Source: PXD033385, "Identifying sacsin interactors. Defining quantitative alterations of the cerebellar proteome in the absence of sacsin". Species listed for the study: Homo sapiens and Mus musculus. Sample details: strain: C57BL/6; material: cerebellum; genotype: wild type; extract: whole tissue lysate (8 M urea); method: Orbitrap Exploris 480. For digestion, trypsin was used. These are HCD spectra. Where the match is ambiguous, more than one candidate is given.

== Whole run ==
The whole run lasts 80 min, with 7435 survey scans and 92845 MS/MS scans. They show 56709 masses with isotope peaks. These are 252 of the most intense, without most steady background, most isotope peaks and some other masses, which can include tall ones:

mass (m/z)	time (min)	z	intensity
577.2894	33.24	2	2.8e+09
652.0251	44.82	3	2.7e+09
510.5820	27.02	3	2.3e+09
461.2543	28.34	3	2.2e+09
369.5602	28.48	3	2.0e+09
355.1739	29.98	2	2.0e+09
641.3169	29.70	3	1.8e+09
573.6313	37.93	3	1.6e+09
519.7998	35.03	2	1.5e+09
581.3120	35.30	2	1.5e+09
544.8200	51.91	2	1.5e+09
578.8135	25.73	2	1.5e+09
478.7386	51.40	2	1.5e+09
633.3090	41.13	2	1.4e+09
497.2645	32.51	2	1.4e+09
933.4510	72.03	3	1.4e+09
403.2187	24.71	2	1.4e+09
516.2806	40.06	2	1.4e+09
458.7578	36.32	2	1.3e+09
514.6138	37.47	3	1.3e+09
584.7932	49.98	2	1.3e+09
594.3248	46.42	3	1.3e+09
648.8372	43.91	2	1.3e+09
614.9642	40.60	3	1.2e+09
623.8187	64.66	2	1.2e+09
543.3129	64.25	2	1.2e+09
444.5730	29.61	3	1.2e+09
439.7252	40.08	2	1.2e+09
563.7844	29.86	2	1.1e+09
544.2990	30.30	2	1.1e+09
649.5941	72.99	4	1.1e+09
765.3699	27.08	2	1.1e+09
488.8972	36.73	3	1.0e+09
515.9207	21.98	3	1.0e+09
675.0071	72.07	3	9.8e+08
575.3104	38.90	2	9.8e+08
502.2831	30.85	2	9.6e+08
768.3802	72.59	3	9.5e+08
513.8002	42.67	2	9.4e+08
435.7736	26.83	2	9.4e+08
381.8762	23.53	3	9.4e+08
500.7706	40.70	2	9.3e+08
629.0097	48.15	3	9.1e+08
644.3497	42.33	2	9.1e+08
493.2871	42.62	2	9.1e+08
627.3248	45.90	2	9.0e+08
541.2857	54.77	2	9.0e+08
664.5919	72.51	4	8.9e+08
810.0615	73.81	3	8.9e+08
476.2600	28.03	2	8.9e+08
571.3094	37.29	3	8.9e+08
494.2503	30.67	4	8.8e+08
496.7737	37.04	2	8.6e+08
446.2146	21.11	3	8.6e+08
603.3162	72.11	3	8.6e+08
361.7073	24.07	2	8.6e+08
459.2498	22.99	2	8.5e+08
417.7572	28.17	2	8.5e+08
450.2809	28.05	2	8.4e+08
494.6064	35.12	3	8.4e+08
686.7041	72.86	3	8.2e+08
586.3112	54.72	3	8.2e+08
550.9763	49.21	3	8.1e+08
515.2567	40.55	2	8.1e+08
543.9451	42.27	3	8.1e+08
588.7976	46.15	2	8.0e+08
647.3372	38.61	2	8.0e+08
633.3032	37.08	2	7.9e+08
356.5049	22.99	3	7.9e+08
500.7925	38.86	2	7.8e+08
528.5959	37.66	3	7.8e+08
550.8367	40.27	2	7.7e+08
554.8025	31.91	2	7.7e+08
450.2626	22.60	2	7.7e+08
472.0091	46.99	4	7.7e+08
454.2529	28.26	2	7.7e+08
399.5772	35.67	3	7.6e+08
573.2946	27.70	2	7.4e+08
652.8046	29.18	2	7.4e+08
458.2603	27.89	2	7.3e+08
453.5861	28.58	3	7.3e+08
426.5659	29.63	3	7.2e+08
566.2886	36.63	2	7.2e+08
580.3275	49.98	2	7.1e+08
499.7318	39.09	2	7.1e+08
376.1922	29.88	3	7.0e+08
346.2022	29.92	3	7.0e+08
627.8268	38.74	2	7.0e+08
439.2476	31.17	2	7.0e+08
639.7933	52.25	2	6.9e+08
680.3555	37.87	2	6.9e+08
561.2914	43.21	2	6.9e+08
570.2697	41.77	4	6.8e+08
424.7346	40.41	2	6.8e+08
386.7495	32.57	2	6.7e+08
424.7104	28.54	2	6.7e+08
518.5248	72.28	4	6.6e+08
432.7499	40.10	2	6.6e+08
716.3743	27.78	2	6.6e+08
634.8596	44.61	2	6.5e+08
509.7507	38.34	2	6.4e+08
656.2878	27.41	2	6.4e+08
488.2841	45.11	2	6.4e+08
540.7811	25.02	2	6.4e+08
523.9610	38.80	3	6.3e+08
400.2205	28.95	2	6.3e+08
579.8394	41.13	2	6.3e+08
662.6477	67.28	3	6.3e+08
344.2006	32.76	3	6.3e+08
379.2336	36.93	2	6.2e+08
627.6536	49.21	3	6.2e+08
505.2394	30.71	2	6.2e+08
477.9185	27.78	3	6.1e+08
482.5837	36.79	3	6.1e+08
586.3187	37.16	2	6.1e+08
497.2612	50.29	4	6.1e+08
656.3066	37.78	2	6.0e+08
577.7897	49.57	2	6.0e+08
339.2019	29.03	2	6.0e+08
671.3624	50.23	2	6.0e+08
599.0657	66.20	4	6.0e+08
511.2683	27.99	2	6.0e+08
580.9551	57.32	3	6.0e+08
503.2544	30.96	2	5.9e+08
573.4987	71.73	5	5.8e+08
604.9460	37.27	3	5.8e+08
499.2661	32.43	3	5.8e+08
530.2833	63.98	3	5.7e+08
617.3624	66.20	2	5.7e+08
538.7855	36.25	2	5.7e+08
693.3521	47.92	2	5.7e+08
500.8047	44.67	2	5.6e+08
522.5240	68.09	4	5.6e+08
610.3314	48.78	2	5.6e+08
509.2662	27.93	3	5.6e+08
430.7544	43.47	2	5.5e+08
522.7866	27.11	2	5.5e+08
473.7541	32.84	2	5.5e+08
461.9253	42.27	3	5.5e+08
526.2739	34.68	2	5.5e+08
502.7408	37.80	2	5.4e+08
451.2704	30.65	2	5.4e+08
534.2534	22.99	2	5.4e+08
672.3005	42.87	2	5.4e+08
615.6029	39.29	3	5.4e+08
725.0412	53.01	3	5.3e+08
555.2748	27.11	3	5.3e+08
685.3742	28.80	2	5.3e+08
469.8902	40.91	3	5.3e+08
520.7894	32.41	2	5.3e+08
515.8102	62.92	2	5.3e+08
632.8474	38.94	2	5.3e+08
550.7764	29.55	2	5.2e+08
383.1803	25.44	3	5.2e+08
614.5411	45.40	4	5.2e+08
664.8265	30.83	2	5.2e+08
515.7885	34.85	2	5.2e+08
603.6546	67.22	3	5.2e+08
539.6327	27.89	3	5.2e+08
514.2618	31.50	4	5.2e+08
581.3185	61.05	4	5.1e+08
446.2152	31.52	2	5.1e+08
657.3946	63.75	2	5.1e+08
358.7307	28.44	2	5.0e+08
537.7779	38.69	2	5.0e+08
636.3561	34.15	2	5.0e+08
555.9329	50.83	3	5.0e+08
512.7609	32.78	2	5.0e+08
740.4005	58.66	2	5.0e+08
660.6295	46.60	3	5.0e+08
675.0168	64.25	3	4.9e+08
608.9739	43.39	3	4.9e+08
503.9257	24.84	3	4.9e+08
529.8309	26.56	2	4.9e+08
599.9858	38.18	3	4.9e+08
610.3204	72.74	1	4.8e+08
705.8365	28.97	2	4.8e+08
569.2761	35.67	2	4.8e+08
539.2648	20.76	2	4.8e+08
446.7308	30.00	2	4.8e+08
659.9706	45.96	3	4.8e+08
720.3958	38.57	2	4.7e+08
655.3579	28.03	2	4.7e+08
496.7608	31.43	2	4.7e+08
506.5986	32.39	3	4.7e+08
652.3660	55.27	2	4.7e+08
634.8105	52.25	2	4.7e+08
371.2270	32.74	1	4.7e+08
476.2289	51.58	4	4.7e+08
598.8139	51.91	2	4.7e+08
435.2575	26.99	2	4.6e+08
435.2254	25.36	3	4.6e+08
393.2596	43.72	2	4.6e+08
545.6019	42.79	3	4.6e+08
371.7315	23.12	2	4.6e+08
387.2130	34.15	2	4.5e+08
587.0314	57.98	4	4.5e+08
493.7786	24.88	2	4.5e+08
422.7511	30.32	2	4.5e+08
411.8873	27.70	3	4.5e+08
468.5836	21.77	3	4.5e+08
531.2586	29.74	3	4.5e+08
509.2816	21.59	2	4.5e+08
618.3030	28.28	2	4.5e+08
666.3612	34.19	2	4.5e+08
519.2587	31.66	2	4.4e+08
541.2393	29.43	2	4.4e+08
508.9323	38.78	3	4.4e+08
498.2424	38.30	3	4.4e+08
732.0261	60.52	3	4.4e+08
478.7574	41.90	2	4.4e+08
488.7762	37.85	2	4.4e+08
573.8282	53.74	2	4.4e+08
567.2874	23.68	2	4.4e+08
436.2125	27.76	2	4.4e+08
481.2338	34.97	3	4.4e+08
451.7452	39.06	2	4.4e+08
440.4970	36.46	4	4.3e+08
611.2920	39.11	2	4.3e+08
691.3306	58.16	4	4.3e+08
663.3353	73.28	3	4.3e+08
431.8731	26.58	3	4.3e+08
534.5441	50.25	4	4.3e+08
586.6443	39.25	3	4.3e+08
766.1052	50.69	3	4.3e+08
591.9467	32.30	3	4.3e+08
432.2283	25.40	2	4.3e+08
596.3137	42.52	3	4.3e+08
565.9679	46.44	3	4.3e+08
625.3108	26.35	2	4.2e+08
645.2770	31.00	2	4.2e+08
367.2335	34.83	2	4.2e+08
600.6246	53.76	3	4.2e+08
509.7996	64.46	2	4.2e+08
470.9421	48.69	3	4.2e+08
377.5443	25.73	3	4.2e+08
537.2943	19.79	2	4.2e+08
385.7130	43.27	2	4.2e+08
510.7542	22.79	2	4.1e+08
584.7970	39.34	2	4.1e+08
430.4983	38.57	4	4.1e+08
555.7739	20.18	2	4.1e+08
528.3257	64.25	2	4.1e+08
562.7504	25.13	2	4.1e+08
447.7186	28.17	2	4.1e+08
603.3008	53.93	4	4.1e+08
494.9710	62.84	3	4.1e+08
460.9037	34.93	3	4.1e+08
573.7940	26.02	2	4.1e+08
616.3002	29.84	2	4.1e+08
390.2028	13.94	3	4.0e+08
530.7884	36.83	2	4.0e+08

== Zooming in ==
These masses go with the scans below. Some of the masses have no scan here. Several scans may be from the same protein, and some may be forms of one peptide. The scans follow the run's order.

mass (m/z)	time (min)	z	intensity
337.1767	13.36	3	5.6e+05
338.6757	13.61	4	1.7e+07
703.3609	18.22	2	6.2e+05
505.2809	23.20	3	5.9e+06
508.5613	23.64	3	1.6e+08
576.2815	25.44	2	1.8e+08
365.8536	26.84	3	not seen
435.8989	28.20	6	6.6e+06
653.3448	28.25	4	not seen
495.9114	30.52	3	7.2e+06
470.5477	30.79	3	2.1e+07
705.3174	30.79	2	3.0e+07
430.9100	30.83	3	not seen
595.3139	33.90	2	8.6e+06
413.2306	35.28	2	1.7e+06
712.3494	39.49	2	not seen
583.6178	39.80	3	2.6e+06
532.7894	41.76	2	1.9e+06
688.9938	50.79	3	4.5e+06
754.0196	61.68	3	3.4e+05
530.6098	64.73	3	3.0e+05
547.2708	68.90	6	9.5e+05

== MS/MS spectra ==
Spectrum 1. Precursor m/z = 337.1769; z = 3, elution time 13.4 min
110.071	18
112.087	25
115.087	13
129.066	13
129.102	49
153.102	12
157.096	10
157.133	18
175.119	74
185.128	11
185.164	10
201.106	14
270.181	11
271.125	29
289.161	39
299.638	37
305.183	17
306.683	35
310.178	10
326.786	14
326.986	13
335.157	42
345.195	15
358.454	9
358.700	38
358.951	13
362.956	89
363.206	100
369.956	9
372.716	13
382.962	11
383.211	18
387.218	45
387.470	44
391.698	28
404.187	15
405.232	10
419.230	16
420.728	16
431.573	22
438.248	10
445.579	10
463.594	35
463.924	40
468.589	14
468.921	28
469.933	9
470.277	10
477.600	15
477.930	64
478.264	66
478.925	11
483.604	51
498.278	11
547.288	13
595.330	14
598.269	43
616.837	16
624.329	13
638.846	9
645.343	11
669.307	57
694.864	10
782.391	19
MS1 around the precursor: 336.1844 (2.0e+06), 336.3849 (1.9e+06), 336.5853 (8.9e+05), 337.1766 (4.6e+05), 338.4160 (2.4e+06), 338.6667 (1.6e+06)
Peak annotations:
- 110.071: imm(H)
- 112.087: imm(R-NH3)
- 129.066: b2
- 175.119: y1
- 270.181: int. GVL
- 271.125: y4^2
- 289.161: y2
- 299.638: y5^2
- 335.157: y6^2
- 391.698: y7^2
- 404.187: y3
- 598.269: y5
- 669.307: y6
- 782.391: y7
Ranking: {"AGVLAGHDNR": "99%"}
Source protein: Guanine nucleotide-binding protein G(I)/G(S)/G(T) subunit beta-1 (Gnb1, P62874) (or a close relative)

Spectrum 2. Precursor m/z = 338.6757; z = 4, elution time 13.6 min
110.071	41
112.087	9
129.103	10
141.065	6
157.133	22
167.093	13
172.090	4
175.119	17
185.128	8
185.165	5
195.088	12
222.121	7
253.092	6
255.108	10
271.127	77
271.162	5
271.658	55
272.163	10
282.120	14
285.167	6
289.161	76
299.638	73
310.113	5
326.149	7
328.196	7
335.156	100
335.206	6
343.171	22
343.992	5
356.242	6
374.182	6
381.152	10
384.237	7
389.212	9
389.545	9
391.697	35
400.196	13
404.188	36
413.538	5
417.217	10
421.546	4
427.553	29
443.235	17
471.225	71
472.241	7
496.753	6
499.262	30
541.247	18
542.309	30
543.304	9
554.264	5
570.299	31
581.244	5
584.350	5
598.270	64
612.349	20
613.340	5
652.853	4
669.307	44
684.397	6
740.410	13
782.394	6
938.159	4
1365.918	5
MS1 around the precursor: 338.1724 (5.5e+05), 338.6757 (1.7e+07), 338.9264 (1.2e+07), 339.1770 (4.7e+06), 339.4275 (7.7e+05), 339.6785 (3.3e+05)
Relative to scan 1, the neutral mass is about 342.16 Da heavier. Recurring here: scan 1's y3, y4^2, y5, y5^2, y6, y6^2, y7 and y7^2. Moved by the same mass: scan 1's b2 to 471.225 (b5 here).
Peak annotations:
- 110.071: imm(H)
- 112.087: imm(R-NH3)
- 157.133: int. LA-CO
- 167.093: int. GH-CO
- 172.090: b3^2
- 175.119: y1
- 185.128: int. LA
- 195.088: int. GH
- 253.092: int. HD
- 271.127: y4^2
- 285.167: int. RAG
- 289.161: y2
- 299.638: y5^2
- 310.113: int. GHD
- 326.149: b3-NH3
- 335.156: y6^2
- 343.171: b3
- 381.152: int. AGHD
- 384.237: int. RAGV
- 389.212: y11^3
- 389.545: y11^3 13C
- 391.697: y7^2
- 400.196: int. DRAG
- 404.188: y3
- 427.553: y12^3
- 443.235: a5
- 471.225: b5
- 496.753: y10-NH3^2
- 541.247: y4
- 570.299: b6
- 581.244: y5-NH3
- 598.270: y5
- 669.307: y6
- 782.394: y7
Ranking: {"ADRAGVLAGHDNR": "99%"}
Source protein: Guanine nucleotide-binding protein G(I)/G(S)/G(T) subunit beta-1 (Gnb1, P62874)

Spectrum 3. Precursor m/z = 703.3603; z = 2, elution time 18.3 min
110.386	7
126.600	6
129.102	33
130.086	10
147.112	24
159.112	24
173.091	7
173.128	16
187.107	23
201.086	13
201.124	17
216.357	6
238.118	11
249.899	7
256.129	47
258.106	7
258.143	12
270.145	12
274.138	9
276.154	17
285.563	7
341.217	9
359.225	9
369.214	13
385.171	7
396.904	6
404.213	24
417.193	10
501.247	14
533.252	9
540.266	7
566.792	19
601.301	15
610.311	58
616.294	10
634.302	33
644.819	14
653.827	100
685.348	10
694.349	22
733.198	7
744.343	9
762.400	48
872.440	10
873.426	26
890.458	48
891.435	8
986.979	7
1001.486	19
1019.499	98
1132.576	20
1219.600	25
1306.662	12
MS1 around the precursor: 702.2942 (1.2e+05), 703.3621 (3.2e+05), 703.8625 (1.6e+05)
Peak annotations:
- 129.102: y1-H2O
- 130.086: y1-NH3
- 147.112: y1
- 159.112: a2
- 173.091: int. AE-CO
- 173.128: int. SI-CO
- 187.107: b2
- 201.086: int. AE
- 201.124: int. SI
- 256.129: b3-H2O
- 258.106: int. EQ
- 258.143: y2-H2O
- 274.138: b3
- 276.154: y2
- 369.214: b4-H2O
- 404.213: y4
- 417.193: int. SSIE
- 501.247: y9-H2O^2
- 533.252: y5
- 566.792: y10^2
- 601.301: y11-H2O^2
- 610.311: y11^2
- 616.294: y6-H2O
- 634.302: y6
- 644.819: y12-H2O^2
- 653.827: y12^2
- 694.349: precursor-H2O^2
- 762.400: y7
- 872.440: y8-H2O
- 873.426: y8-NH3
- 890.458: y8
- 1001.486: y9-H2O
- 1019.499: y9
- 1132.576: y10
- 1219.600: y11
- 1306.662: y12
Ranking: {"VSSIEQKTEGAEK": "99%"}
Source protein: 14-3-3 protein zeta/delta (Ywhaz, P63101)

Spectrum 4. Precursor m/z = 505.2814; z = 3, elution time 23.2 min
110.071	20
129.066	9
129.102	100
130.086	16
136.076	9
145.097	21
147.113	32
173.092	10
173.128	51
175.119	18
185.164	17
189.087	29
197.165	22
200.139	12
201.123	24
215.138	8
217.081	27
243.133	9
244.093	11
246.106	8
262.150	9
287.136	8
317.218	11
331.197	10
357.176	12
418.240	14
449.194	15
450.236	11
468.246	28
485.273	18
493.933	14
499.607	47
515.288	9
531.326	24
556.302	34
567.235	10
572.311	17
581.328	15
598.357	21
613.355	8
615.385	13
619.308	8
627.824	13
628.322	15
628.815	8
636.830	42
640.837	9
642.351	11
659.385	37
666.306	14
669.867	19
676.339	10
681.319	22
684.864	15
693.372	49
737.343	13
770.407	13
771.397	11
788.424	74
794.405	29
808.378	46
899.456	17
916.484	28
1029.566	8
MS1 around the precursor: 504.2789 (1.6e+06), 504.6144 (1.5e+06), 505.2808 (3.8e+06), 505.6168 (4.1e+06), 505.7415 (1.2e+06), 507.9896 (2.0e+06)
Peak annotations:
- 129.102: y1-H2O
- 130.086: y1-NH3
- 147.113: y1
- 215.138: int. IE-CO
- 243.133: int. IE
- 244.093: int. EN
- 357.176: int. IEN
- 418.240: y3
- 450.236: y7-NH3^2
- 468.246: b4-NH3
- 485.273: b4
- 499.607: precursor-NH3^3
- 515.288: y8^2
- 531.326: y4
- 572.311: y9^2
- 581.328: b5-NH3
- 598.357: b5
- 627.824: y10-H2O^2
- 628.322: y10-NH3^2
- 636.830: y10^2
- 642.351: y5-NH3
- 659.385: y5
- 684.864: y11-NH3^2
- 693.372: y11^2
- 770.407: y6-H2O
- 771.397: y6-NH3
- 788.424: y6
- 899.456: y7-NH3
- 916.484: y7
- 1029.566: y8
Ranking: {"KIENLQEQLRDK": "99%"}
Source protein: ELKS/Rab6-interacting/CAST family member 1 (Erc1, Q99MI1) (or a close relative)

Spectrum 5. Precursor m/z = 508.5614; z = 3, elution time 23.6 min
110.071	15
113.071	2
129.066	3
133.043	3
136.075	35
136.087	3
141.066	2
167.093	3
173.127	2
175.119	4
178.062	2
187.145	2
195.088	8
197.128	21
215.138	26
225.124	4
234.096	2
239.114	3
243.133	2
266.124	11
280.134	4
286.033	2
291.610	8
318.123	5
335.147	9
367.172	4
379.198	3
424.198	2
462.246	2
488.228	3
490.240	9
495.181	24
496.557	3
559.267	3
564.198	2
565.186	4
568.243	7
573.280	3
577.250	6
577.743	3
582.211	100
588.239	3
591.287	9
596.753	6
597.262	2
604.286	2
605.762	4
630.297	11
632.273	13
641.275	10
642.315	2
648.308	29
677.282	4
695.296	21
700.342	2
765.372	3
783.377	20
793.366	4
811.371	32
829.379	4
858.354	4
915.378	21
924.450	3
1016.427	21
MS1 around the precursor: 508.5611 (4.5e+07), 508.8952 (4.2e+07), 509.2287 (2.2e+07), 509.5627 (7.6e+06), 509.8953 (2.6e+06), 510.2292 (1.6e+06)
Peak annotations:
- 110.071: imm(H)
- 129.066: int. AG
- 133.043: imm(C(cam))
- 136.075: imm(Y)
- 167.093: int. GH-CO
- 175.119: y1
- 195.088: int. GH
- 215.138: a2
- 225.124: b2-H2O
- 239.114: int. HT
- 243.133: b2
- 266.124: int. AGH
- 291.610: y4^2
- 318.123: y2-NH3
- 335.147: y2
- 367.172: int. AGHT
- 490.240: b5-H2O
- 495.181: y3
- 564.198: y4-H2O
- 565.186: y4-NH3
- 568.243: y9-H2O^2
- 577.250: y9^2
- 582.211: y4
- 591.287: b6-H2O
- 596.753: y10-H2O^2
- 605.762: y10^2
- 632.273: y11-H2O^2
- 641.275: y11^2
- 648.308: b7-H2O
- 677.282: y5-H2O
- 695.296: y5
- 811.371: b8-H2O
- 829.379: b8
- 858.354: y6
- 915.378: y7
- 924.450: b9-H2O
- 1016.427: y8
Ranking: {"ELAGHTGYLSC[Carbamidomethyl]C[Carbamidomethyl]R": "99%"}
Source protein: Guanine nucleotide-binding protein G(I)/G(S)/G(T) subunit beta-1 (Gnb1, P62874)

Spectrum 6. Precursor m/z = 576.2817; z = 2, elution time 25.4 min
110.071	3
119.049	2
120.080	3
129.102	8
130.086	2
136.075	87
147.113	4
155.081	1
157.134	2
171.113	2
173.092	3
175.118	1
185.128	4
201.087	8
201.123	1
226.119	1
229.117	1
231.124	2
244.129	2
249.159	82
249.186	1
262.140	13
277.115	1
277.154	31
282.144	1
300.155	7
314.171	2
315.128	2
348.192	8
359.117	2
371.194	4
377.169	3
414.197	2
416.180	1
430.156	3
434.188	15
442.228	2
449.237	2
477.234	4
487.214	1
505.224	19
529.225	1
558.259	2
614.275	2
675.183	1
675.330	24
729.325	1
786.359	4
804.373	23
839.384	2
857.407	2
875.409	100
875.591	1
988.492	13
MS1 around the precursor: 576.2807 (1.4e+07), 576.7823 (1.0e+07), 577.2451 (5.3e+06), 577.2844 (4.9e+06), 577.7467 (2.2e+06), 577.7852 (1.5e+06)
Peak annotations:
- 129.102: y1-H2O
- 130.086: y1-NH3
- 136.075: imm(Y)
- 147.113: y1
- 157.134: int. LA-CO
- 171.113: int. VA
- 173.092: int. AE-CO
- 185.128: int. LA
- 201.087: int. AE
- 201.123: int. EV-CO
- 229.117: int. EV
- 244.129: y2-H2O
- 249.159: a2
- 262.140: y2
- 277.154: b2
- 282.144: int. AEV-H2O
- 300.155: int. AEV
- 314.171: int. LAE
- 315.128: int. AAGD
- 348.192: b3
- 359.117: int. AGDD
- 371.194: int. AEVA
- 377.169: y3
- 416.180: y4-H2O
- 434.188: y4
- 449.237: a4
- 477.234: b4
- 487.214: y5-H2O
- 505.224: y5
- 675.330: y7
- 786.359: y8-H2O
- 804.373: y8
- 875.409: y9
- 988.492: y10
Ranking: {"YLAEVAAGDDK": "99%"}
Source protein: 14-3-3 protein zeta/delta (Ywhaz, P63101)

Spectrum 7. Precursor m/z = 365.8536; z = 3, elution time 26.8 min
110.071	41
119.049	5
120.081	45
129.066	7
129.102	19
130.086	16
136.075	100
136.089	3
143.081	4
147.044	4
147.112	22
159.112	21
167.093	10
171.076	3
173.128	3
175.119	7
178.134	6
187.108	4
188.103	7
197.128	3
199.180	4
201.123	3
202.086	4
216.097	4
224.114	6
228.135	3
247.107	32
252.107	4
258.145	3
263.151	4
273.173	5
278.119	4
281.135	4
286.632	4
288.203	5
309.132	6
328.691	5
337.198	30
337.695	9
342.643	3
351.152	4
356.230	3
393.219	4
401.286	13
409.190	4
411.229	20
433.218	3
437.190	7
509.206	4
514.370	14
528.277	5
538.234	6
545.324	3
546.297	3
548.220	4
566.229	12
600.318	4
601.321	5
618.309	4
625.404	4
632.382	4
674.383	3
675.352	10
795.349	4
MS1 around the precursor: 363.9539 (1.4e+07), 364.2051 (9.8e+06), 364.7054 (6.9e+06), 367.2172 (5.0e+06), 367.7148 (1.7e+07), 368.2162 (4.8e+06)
Peak annotations:
- 129.102: y1-H2O
- 130.086: y1-NH3
- 136.075: imm(Y)
- 147.112: y1
- 159.112: y3^2
- 273.173: y5^2
- 328.691: y6-H2O^2
- 337.695: y6^2
- 545.324: y5
- 674.383: y6
Ranking: {"QEYEDIAVK as its M+1 isotope": "55%"}
Source protein: UDP-N-acetylglucosamine--peptide N-acetylglucosaminyltransferase 110 kDa subunit (Ogt, Q8CGY8), if the peptide is right

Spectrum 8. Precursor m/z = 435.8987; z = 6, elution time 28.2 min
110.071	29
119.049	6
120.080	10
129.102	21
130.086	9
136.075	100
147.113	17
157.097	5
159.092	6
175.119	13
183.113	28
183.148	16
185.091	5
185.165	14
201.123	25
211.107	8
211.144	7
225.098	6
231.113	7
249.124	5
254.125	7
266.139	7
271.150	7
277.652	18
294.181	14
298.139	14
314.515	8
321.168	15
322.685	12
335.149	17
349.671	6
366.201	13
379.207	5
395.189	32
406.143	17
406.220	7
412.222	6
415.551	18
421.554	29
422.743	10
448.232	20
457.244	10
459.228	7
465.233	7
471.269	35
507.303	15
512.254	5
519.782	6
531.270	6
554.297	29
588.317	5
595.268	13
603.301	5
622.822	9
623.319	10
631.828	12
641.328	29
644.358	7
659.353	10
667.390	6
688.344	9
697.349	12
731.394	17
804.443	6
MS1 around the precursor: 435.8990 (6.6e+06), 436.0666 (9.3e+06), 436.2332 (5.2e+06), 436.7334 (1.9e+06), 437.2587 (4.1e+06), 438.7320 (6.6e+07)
Peak annotations:
- 110.071: imm(H)
- 120.080: imm(F)
- 129.102: y1-H2O
- 130.086: y1-NH3
- 136.075: imm(Y)
- 147.113: y1
- 157.097: int. PS-CO
- 183.113: int. LS-H2O
- 183.148: int. LP-CO
- 185.091: int. PS
- 201.123: int. LS
- 211.144: int. LP
- 225.098: int. HS
- 254.125: b2-NH3
- 271.150: b2
- 314.515: y8^3
- 322.685: y5^2
- 366.201: y6^2
- 421.554: b11^3
- 422.743: y7^2
- 465.233: b12^3
- 471.269: y8^2
- 507.303: y4
- 519.782: b9^2
- 588.317: b10^2
- 622.822: b11-H2O^2
- 623.319: b11-NH3^2
- 631.828: b11^2
- 644.358: y5
- 667.390: b6
- 688.344: b12-H2O^2
- 697.349: b12^2
- 731.394: y6
- 804.443: b7
Ranking: {"NRLPSVHPHHSMLYPLSHGFRK": "99%"}
Source protein: UDP-N-acetylglucosamine--peptide N-acetylglucosaminyltransferase 110 kDa subunit (Ogt, Q8CGY8)

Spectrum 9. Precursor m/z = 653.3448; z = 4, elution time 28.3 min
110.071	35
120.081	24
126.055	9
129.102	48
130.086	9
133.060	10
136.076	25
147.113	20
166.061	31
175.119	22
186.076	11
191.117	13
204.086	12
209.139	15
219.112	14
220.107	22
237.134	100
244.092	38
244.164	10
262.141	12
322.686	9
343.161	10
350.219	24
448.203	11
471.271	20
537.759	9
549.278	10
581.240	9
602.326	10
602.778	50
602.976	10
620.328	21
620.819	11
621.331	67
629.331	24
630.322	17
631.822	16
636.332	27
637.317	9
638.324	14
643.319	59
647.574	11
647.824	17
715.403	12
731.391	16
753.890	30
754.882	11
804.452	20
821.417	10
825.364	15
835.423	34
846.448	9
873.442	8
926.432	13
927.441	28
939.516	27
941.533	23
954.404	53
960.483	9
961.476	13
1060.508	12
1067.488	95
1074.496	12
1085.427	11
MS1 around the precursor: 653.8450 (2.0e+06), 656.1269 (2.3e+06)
Same neutral mass as scan 8, in a different charge state and at about the same time. Recurring here: scan 8's b7, b11^2, y1, y5^2, y6 and y8^2.
Peak annotations:
- 110.071: imm(H)
- 120.081: imm(F)
- 129.102: y1-H2O
- 130.086: y1-NH3
- 136.076: imm(Y)
- 147.113: y1
- 322.686: y5^2
- 471.271: y8^2
- 602.976: y15^3
- 631.822: b11^2
- 731.391: y6
- 753.890: b13^2
- 804.452: b7
- 835.423: b14^2
- 846.448: y14-H2O^2
- 941.533: y8
Ranking: {"NRLPSVHPHHSMLYPLSHGFRK": "90%"}
Source protein: UDP-N-acetylglucosamine--peptide N-acetylglucosaminyltransferase 110 kDa subunit (Ogt, Q8CGY8)

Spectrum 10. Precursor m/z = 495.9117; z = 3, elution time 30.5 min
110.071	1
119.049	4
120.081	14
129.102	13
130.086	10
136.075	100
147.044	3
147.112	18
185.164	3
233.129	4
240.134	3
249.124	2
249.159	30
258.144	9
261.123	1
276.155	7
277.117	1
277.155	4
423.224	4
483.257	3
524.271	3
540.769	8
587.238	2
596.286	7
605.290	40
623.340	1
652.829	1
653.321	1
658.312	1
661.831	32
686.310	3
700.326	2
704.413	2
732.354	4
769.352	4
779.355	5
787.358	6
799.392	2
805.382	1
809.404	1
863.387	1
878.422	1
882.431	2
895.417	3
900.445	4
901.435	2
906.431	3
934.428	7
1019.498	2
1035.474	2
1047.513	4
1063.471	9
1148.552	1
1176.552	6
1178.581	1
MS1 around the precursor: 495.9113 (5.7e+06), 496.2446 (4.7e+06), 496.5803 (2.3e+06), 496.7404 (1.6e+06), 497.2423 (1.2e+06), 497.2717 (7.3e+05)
Peak annotations:
- 120.081: imm(F)
- 129.102: y1-H2O
- 130.086: y1-NH3
- 136.075: imm(Y)
- 147.112: y1
- 249.124: int. TF
- 249.159: a2
- 258.144: y2-H2O
- 276.155: y2
- 277.117: int. FE
- 277.155: b2
- 423.224: y3
- 483.257: y8^2
- 524.271: y4
- 540.769: y9^2
- 596.286: y10-H2O^2
- 605.290: y10^2
- 623.340: y5
- 652.829: y11-H2O^2
- 653.321: y11-NH3^2
- 661.831: y11^2
- 809.404: y7
- 863.387: b7
Ranking: {"YLEDRGEVTFEK": "99%"}
Source protein: Beta-adrenergic receptor kinase 1 (Grk2, Q99MK8)

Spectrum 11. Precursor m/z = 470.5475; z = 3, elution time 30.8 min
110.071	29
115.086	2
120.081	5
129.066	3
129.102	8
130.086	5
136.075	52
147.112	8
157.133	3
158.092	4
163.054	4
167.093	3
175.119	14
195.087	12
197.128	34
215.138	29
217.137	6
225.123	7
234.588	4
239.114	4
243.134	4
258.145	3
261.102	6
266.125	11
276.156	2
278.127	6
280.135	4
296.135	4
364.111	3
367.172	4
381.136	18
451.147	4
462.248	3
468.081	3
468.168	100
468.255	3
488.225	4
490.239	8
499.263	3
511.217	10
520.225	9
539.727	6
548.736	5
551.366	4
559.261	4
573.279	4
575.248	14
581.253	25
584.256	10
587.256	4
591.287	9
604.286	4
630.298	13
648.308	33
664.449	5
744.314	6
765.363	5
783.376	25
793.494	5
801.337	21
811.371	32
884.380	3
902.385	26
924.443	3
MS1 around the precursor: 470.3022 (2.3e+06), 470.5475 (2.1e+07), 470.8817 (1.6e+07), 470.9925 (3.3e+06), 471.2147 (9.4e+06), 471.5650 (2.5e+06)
Relative to scan 5, this peptide measures about 114.04 Da lighter. The peaks in common include that scan's b2 and y1. Shifted by that mass, divided by the ion's charge: that scan's y3 to 381.136, y4 to 468.168, y4^2 to 234.588, y5 to 581.253, y6 to 744.314.
Peak annotations:
- 110.071: imm(H)
- 129.066: int. AG
- 136.075: imm(Y)
- 158.092: y1-NH3
- 167.093: int. GH-CO
- 175.119: y1
- 195.087: int. GH
- 215.138: a2
- 225.123: b2-H2O
- 234.588: y4^2
- 239.114: int. HT
- 243.134: b2
- 261.102: y2-NH3
- 266.125: int. AGH
- 278.127: y2
- 296.135: int. GHT
- 364.111: y3-NH3
- 367.172: int. AGHT
- 381.136: y3
- 451.147: y4-NH3
- 468.168: y4
- 490.239: b5-H2O
- 511.217: y9-H2O^2
- 520.225: y9^2
- 539.727: y10-H2O^2
- 548.736: y10^2
- 575.248: y11-H2O^2
- 581.253: y5
- 584.256: y11^2
- 591.287: b6-H2O
- 648.308: b7-H2O
- 744.314: y6
- 801.337: y7
- 811.371: b8-H2O
- 884.380: y8-H2O
- 902.385: y8
Ranking: {"ELAGHTGYLSCCR": "99%"}
Source protein: Guanine nucleotide-binding protein G(I)/G(S)/G(T) subunit beta-1 (Gnb1, P62874)

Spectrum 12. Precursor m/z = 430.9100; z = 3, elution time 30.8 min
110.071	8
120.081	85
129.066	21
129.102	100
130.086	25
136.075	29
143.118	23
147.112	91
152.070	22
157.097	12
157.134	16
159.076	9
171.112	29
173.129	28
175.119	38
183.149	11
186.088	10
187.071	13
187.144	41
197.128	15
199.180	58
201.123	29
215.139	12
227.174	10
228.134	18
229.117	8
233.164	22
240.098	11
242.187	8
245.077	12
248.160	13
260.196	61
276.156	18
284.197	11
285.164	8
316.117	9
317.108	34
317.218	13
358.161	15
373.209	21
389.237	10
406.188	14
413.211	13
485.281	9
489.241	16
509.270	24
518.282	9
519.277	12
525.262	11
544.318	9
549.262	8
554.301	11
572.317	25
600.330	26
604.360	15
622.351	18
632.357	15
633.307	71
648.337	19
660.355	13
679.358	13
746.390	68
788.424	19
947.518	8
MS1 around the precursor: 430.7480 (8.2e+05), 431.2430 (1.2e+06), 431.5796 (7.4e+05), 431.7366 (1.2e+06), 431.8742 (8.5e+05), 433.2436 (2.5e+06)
Peak annotations:
- 120.081: imm(F)
- 129.102: y1-H2O
- 130.086: y1-NH3
- 147.112: y1
- 248.160: y2
- 285.164: b2
- 485.281: b4
- 509.270: y4
- 544.318: a5
- 554.301: b5-H2O
- 572.317: b5
- 622.351: y5
- 788.424: y7-H2O
Ranking: {"QRISSPLFNTK": "99%"}
Source protein: UDP-N-acetylglucosamine--peptide N-acetylglucosaminyltransferase 110 kDa subunit (Ogt, Q8CGY8)

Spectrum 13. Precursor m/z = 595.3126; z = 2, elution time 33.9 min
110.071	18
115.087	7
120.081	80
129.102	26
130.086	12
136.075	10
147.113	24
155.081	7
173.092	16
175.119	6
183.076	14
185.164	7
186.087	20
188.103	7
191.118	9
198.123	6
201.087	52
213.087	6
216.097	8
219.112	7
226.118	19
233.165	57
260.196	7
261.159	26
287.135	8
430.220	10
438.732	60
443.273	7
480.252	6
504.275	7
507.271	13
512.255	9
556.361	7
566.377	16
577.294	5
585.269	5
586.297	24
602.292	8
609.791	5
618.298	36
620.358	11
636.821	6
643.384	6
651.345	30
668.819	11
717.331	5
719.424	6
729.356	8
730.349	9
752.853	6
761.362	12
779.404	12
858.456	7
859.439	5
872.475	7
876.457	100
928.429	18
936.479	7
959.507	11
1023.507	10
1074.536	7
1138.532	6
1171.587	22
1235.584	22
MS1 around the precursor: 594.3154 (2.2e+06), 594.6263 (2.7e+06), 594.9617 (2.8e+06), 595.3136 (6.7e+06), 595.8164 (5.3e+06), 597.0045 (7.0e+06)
Peak annotations:
- 120.081: imm(F)
- 129.102: y1-H2O
- 130.086: y1-NH3
- 147.113: y1
- 173.092: a2
- 183.076: b2-H2O
- 198.123: int. PQ-CO
- 201.087: b2
- 226.118: int. PQ
- 430.220: y8-NH3^2
- 438.732: y8^2
- 504.275: y5
- 602.292: int. PQFSAA
- 651.345: y6
- 779.404: y7
- 876.457: y8
Ranking: {"EAIPQFSAAQK": "99%"}
Source protein: Protein tweety homolog 1 (Ttyh1, Q9D3A9)

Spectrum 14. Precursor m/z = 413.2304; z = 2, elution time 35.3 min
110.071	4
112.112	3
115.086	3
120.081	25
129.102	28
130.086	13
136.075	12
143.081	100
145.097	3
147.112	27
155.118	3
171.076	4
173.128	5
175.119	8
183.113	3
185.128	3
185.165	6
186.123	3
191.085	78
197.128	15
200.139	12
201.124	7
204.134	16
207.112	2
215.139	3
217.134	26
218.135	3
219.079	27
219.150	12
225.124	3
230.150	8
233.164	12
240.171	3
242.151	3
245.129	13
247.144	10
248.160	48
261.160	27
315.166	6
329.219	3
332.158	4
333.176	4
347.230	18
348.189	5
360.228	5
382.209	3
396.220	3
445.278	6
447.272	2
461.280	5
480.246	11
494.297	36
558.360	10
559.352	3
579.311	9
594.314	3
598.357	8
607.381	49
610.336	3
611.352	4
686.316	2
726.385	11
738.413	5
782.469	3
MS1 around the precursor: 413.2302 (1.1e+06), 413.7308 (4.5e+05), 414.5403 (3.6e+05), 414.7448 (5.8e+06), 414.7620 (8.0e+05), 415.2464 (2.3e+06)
Peak annotations:
- 120.081: imm(F)
- 129.102: y1-H2O
- 130.086: y1-NH3
- 147.112: y1
- 173.128: int. VT-CO
- 183.113: int. VT-H2O
- 191.085: a2
- 201.124: int. VT
- 217.134: int. MI-CO
- 219.079: b2
- 219.150: int. FV-CO
- 230.150: y2-H2O
- 233.164: int. IF-CO
- 245.129: int. MI
- 247.144: int. FV
- 248.160: y2
- 261.160: int. IF
- 329.219: y3-H2O
- 347.230: y3
- 348.189: int. FVT
- 360.228: int. IFV
- 494.297: y4
- 607.381: y5
Ranking: {"SMIFVTK": "99%"}
Source protein: Cytidine and dCMP deaminase domain-containing protein 1 (Cdadc1, Q8BMD5)

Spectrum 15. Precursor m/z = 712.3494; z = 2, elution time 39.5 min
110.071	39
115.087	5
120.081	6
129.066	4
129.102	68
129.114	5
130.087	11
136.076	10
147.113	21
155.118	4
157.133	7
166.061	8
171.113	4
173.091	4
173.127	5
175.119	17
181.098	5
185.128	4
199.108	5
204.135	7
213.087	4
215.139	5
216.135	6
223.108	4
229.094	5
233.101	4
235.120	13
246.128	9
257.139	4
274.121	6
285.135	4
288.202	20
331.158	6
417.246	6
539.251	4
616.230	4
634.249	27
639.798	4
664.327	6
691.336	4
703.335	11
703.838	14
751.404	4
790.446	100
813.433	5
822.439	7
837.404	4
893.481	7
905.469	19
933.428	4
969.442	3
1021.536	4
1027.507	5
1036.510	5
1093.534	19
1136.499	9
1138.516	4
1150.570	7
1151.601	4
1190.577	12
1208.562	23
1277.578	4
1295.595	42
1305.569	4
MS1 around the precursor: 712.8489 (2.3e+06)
Peak annotations:
- 129.114: imm(R)
- 136.076: imm(Y)
- 175.119: y1
- 199.108: b2-NH3
- 213.087: int. DP
- 216.135: b2
- 288.202: y2
- 331.158: b3
- 417.246: y3
- 634.249: b6
- 703.335: precursor-H2O^2
- 703.838: precursor-NH3^2
- 790.446: y6
- 905.469: y7
- 1036.510: y8
- 1093.534: y9
- 1136.499: b10
- 1208.562: y10
- 1277.578: y11-H2O
- 1295.595: y11
Ranking: {"KSDGMDPYIELR": "99%"}
Source protein: Chemokine subfamily B Cys-X-Cys (Ppbp, Q9EQI5)

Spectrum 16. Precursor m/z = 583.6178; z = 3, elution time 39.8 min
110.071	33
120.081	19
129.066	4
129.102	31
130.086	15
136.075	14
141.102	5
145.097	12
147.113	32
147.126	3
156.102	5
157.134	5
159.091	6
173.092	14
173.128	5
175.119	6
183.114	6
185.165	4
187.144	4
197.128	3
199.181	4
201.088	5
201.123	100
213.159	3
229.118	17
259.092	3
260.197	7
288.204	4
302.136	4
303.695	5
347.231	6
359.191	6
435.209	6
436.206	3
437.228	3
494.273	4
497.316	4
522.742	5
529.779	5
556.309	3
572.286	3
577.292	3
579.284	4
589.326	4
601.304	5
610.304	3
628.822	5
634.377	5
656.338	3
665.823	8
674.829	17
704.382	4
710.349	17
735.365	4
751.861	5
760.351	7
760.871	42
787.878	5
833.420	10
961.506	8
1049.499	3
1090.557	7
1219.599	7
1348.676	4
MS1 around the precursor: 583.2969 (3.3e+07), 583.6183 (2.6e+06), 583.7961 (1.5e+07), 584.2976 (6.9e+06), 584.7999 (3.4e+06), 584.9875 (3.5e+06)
Peak annotations:
- 129.102: y1-H2O
- 130.086: y1-NH3
- 145.097: int. TA-CO
- 147.113: y1
- 173.092: int. TA
- 201.088: int. AE
- 201.123: a2
- 229.118: b2
- 259.092: int. EE
- 260.197: y2
- 302.136: int. TAE
- 347.231: y3
- 601.304: y10-H2O^2
- 610.304: y10^2
- 665.823: y11-H2O^2
- 674.829: y11^2
- 704.382: y6
- 710.349: y12^2
- 751.861: y13-H2O^2
- 760.871: y13^2
- 833.420: y7
- 961.506: y8
- 1090.557: y9
- 1219.599: y10
Ranking: {"DITAEEEKEEVESLK": "99%"}
Source protein: Pantothenate kinase 2, mitochondrial (Pank2, Q7M753)

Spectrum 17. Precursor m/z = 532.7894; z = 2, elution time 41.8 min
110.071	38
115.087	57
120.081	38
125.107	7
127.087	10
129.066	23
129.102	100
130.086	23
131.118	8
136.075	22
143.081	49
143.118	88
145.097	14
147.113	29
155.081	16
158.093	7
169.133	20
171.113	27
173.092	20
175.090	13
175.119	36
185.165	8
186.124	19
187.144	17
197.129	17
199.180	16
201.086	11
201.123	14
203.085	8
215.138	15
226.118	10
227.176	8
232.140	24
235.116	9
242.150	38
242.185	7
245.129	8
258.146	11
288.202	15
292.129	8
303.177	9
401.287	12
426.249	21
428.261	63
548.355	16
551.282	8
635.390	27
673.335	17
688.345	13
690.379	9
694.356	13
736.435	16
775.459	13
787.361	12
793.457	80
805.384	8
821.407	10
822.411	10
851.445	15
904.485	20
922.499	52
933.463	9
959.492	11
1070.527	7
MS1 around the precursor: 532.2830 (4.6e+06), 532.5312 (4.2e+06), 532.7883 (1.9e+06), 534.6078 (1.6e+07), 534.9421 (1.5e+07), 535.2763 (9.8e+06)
Peak annotations:
- 115.087: a2
- 120.081: imm(F)
- 143.081: b2
- 158.093: y1-NH3
- 175.119: y1
- 288.202: y2
- 401.287: y3
- 548.355: y4
- 635.390: y5
- 736.435: y6
- 793.457: y7
- 904.485: y8-H2O
- 922.499: y8
Ranking: {"AAEGTSFLLR": "99%"}
Source protein: Metal transporter CNNM1 (Cnnm1, Q0GA42)

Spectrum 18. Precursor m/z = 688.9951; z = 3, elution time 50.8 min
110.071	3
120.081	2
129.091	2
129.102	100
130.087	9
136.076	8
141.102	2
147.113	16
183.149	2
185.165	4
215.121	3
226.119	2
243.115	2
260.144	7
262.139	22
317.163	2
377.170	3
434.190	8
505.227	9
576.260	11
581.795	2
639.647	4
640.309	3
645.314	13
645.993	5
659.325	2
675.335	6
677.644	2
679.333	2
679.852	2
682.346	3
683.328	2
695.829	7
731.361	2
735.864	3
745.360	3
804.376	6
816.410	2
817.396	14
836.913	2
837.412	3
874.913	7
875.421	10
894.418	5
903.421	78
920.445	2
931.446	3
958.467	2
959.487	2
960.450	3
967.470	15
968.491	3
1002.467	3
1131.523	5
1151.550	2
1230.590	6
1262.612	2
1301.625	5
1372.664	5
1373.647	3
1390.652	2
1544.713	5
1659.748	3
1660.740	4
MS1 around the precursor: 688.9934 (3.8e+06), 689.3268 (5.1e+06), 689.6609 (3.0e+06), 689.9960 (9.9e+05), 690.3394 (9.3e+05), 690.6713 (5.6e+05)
Against scan 6, the neutral mass is about 913.41 Da heavier. The peaks in common include that scan's y1, y2, y3, y4, y5, y7, y8 and y9. Moved by the same mass: that scan's b4 to 1390.652 (b11 here).
Peak annotations:
- 129.102: y1-H2O
- 130.087: y1-NH3
- 136.076: imm(Y)
- 147.113: y1
- 243.115: b2-NH3
- 260.144: b2
- 262.139: y2
- 317.163: b3
- 377.170: y3
- 434.190: y4
- 505.227: y5
- 576.260: y6
- 645.314: y17^3
- 675.335: y7
- 683.328: precursor-NH3^3
- 695.829: b11^2
- 735.864: y13^2
- 745.360: b12^2
- 804.376: y8
- 816.410: b14^2
- 817.396: y14^2
- 874.913: y15^2
- 875.421: y9
- 894.418: y16-H2O^2
- 903.421: y16^2
- 958.467: y17-H2O^2
- 967.470: y17^2
- 1151.550: y11
- 1390.652: b11
Ranking: {"MKGDYYRYLAEVAAGDDK": "99%"}
Source protein: 14-3-3 protein zeta/delta (Ywhaz, P63101)

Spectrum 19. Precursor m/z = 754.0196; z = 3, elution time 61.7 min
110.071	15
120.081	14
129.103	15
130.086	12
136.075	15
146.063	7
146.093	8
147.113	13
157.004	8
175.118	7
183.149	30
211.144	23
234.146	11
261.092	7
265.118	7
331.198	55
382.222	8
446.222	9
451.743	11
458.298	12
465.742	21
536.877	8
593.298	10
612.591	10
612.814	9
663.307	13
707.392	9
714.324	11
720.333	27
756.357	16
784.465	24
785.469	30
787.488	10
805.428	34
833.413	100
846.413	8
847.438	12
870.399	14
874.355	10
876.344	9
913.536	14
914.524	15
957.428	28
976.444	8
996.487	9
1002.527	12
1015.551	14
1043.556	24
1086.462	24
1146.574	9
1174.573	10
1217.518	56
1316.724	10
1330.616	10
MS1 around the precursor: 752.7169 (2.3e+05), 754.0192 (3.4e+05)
Peak annotations:
- 120.081: imm(F)
- 129.103: y1-H2O
- 130.086: y1-NH3
- 136.075: imm(Y)
- 147.113: y1
- 183.149: int. LP-CO
- 211.144: int. LP
- 234.146: y2
- 261.092: int. ME
- 331.198: y3
- 446.222: y4
- 465.742: b8^2
- 593.298: y5
- 663.307: b5
- 714.324: y12^2
- 720.333: b6
- 756.357: y6
- 833.413: b7
- 870.399: y7
- 957.428: y8
- 1015.551: a9
- 1043.556: b9
- 1086.462: y9
- 1174.573: b10
- 1217.518: y10
- 1330.616: y11
Ranking: {"YREVN[Deamidated]GLPIMESNYFDPSK": "85%"}
Source protein: NADH dehydrogenase [ubiquinone] 1 beta subcomplex subunit 11, mitochondrial (Ndufb11, O09111)

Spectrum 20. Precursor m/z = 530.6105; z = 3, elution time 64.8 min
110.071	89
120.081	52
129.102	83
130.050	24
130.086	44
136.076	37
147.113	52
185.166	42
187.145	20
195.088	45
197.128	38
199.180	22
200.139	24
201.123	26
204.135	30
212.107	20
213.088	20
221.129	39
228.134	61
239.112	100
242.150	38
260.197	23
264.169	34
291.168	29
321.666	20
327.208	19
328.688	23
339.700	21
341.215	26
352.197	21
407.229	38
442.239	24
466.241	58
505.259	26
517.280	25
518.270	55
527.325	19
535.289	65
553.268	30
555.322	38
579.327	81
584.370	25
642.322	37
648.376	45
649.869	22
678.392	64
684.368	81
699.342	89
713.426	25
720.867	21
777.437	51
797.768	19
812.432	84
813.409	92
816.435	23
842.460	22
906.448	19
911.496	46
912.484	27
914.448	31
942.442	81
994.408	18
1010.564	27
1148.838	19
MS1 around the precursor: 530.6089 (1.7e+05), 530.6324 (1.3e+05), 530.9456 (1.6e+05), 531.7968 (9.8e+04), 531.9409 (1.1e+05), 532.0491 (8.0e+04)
Peak annotations:
- 129.102: y1-H2O
- 130.086: y1-NH3
- 147.113: y1
- 260.197: y2
- 327.208: b3
- 407.229: y3
- 442.239: b4
- 517.280: y4-H2O
- 518.270: y4-NH3
- 527.325: a5
- 535.289: y4
- 555.322: b5
- 584.370: y5-CH4SO
- 648.376: y5
- 684.368: b6
- 813.409: b7
- 842.460: y7-CH4SO
- 906.448: y7
- 942.442: b8
Ranking: {"GLRDLEEEIQM[Oxidation]LK": "99%"}
Source protein: ELKS/Rab6-interacting/CAST family member 1 (Erc1, Q99MI1)

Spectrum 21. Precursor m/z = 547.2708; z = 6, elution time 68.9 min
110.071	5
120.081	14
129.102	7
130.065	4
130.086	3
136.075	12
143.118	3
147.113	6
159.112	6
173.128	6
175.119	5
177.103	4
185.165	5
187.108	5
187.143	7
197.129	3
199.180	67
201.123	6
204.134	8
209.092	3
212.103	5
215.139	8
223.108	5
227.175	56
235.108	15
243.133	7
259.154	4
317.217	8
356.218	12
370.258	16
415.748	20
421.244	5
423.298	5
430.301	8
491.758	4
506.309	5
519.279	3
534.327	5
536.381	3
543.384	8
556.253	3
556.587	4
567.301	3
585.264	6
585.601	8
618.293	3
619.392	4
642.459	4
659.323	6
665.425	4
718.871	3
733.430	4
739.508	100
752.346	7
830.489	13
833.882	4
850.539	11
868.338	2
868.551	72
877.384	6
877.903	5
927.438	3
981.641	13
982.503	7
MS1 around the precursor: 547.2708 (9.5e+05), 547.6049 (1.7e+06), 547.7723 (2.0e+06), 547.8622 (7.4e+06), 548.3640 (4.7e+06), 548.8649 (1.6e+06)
Peak annotations:
- 110.071: imm(H)
- 120.081: imm(F)
- 136.075: imm(Y)
- 175.119: y1
- 185.165: a2
- 259.154: y3^2
- 491.758: b8^2
- 556.253: y12^3
- 556.587: y12^3 13C
- 585.264: y13^3
- 585.601: y13^3 13C
- 618.293: y14^3
- 659.323: y9^2
- 752.346: y11^2
- 833.882: y12^2
- 877.384: y13^2
- 982.503: b8
Ranking: {"VIQNHLNYPFSIVSYADHFYHTDWRR": "90%"}
Source protein: Nidogen-2 (Nid2, O88322)
Probably co-isolated: LLEPVLLLGK/2 at m/z 547.86, with y1 147.113, y2 204.134, b2 227.175, y3 317.217, b3 356.218, y4 430.301, y5 543.384, b6 665.425, y7 739.508, y8 868.551

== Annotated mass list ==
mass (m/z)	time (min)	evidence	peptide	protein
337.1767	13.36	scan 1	AGVLAGHDNR	Gnb1 (or a close relative)
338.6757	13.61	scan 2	ADRAGVLAGHDNR	Gnb1
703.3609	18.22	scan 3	VSSIEQKTEGAEK	Ywhaz
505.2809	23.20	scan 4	KIENLQEQLRDK	Erc1 (or a close relative)
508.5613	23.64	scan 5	ELAGHTGYLSC[Carbamidomethyl]C[Carbamidomethyl]R	Gnb1
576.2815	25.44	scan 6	YLAEVAAGDDK	Ywhaz
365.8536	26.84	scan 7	QEYEDIAVK as its M+1 isotope (uncertain)	Ogt, if the peptide is right
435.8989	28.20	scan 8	NRLPSVHPHHSMLYPLSHGFRK	Ogt
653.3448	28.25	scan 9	NRLPSVHPHHSMLYPLSHGFRK	Ogt
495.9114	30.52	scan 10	YLEDRGEVTFEK	Grk2
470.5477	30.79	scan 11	ELAGHTGYLSCCR	Gnb1
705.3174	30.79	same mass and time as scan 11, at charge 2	ELAGHTGYLSCCR	Gnb1
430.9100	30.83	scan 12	QRISSPLFNTK	Ogt
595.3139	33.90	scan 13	EAIPQFSAAQK	Ttyh1
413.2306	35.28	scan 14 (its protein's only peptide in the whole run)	SMIFVTK	Cdadc1 (rests on one peptide)
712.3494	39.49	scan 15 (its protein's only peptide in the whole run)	KSDGMDPYIELR	Ppbp (rests on one peptide)
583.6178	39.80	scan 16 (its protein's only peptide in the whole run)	DITAEEEKEEVESLK	Pank2 (rests on one peptide)
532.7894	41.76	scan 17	AAEGTSFLLR	Cnnm1
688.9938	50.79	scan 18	MKGDYYRYLAEVAAGDDK	Ywhaz
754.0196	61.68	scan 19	YREVN[Deamidated]GLPIMESNYFDPSK	Ndufb11
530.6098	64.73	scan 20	GLRDLEEEIQM[Oxidation]LK	Erc1
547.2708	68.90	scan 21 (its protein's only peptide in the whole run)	VIQNHLNYPFSIVSYADHFYHTDWRR	Nid2 (rests on one peptide)

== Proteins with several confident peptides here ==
- Scans 1, 2, 5 and 11: 3 peptides of Guanine nucleotide-binding protein G(I)/G(S)/G(T) subunit beta-1 (Gnb1, P62874). These scans cover residues 138-150 and 302-314 of its 340 residues. 1 of the peptides could also come from a close relative.
- Scans 3, 6 and 18: 3 peptides of 14-3-3 protein zeta/delta (Ywhaz, P63101). These scans cover residues 62-74 and 121-138 of its 245 residues.
- Scans 4 and 20: 2 peptides of ELKS/Rab6-interacting/CAST family member 1 (Erc1, Q99MI1). These scans cover residues 397-409 and 579-590 of its 1120 residues. 1 of the peptides could also come from a close relative.
- Scans 8, 9 and 12: 2 peptides of UDP-N-acetylglucosamine--peptide N-acetylglucosaminyltransferase 110 kDa subunit (Ogt, Q8CGY8). These scans cover residues 500-521 and 1000-1010 of its 1046 residues. Scan 7 may belong here too.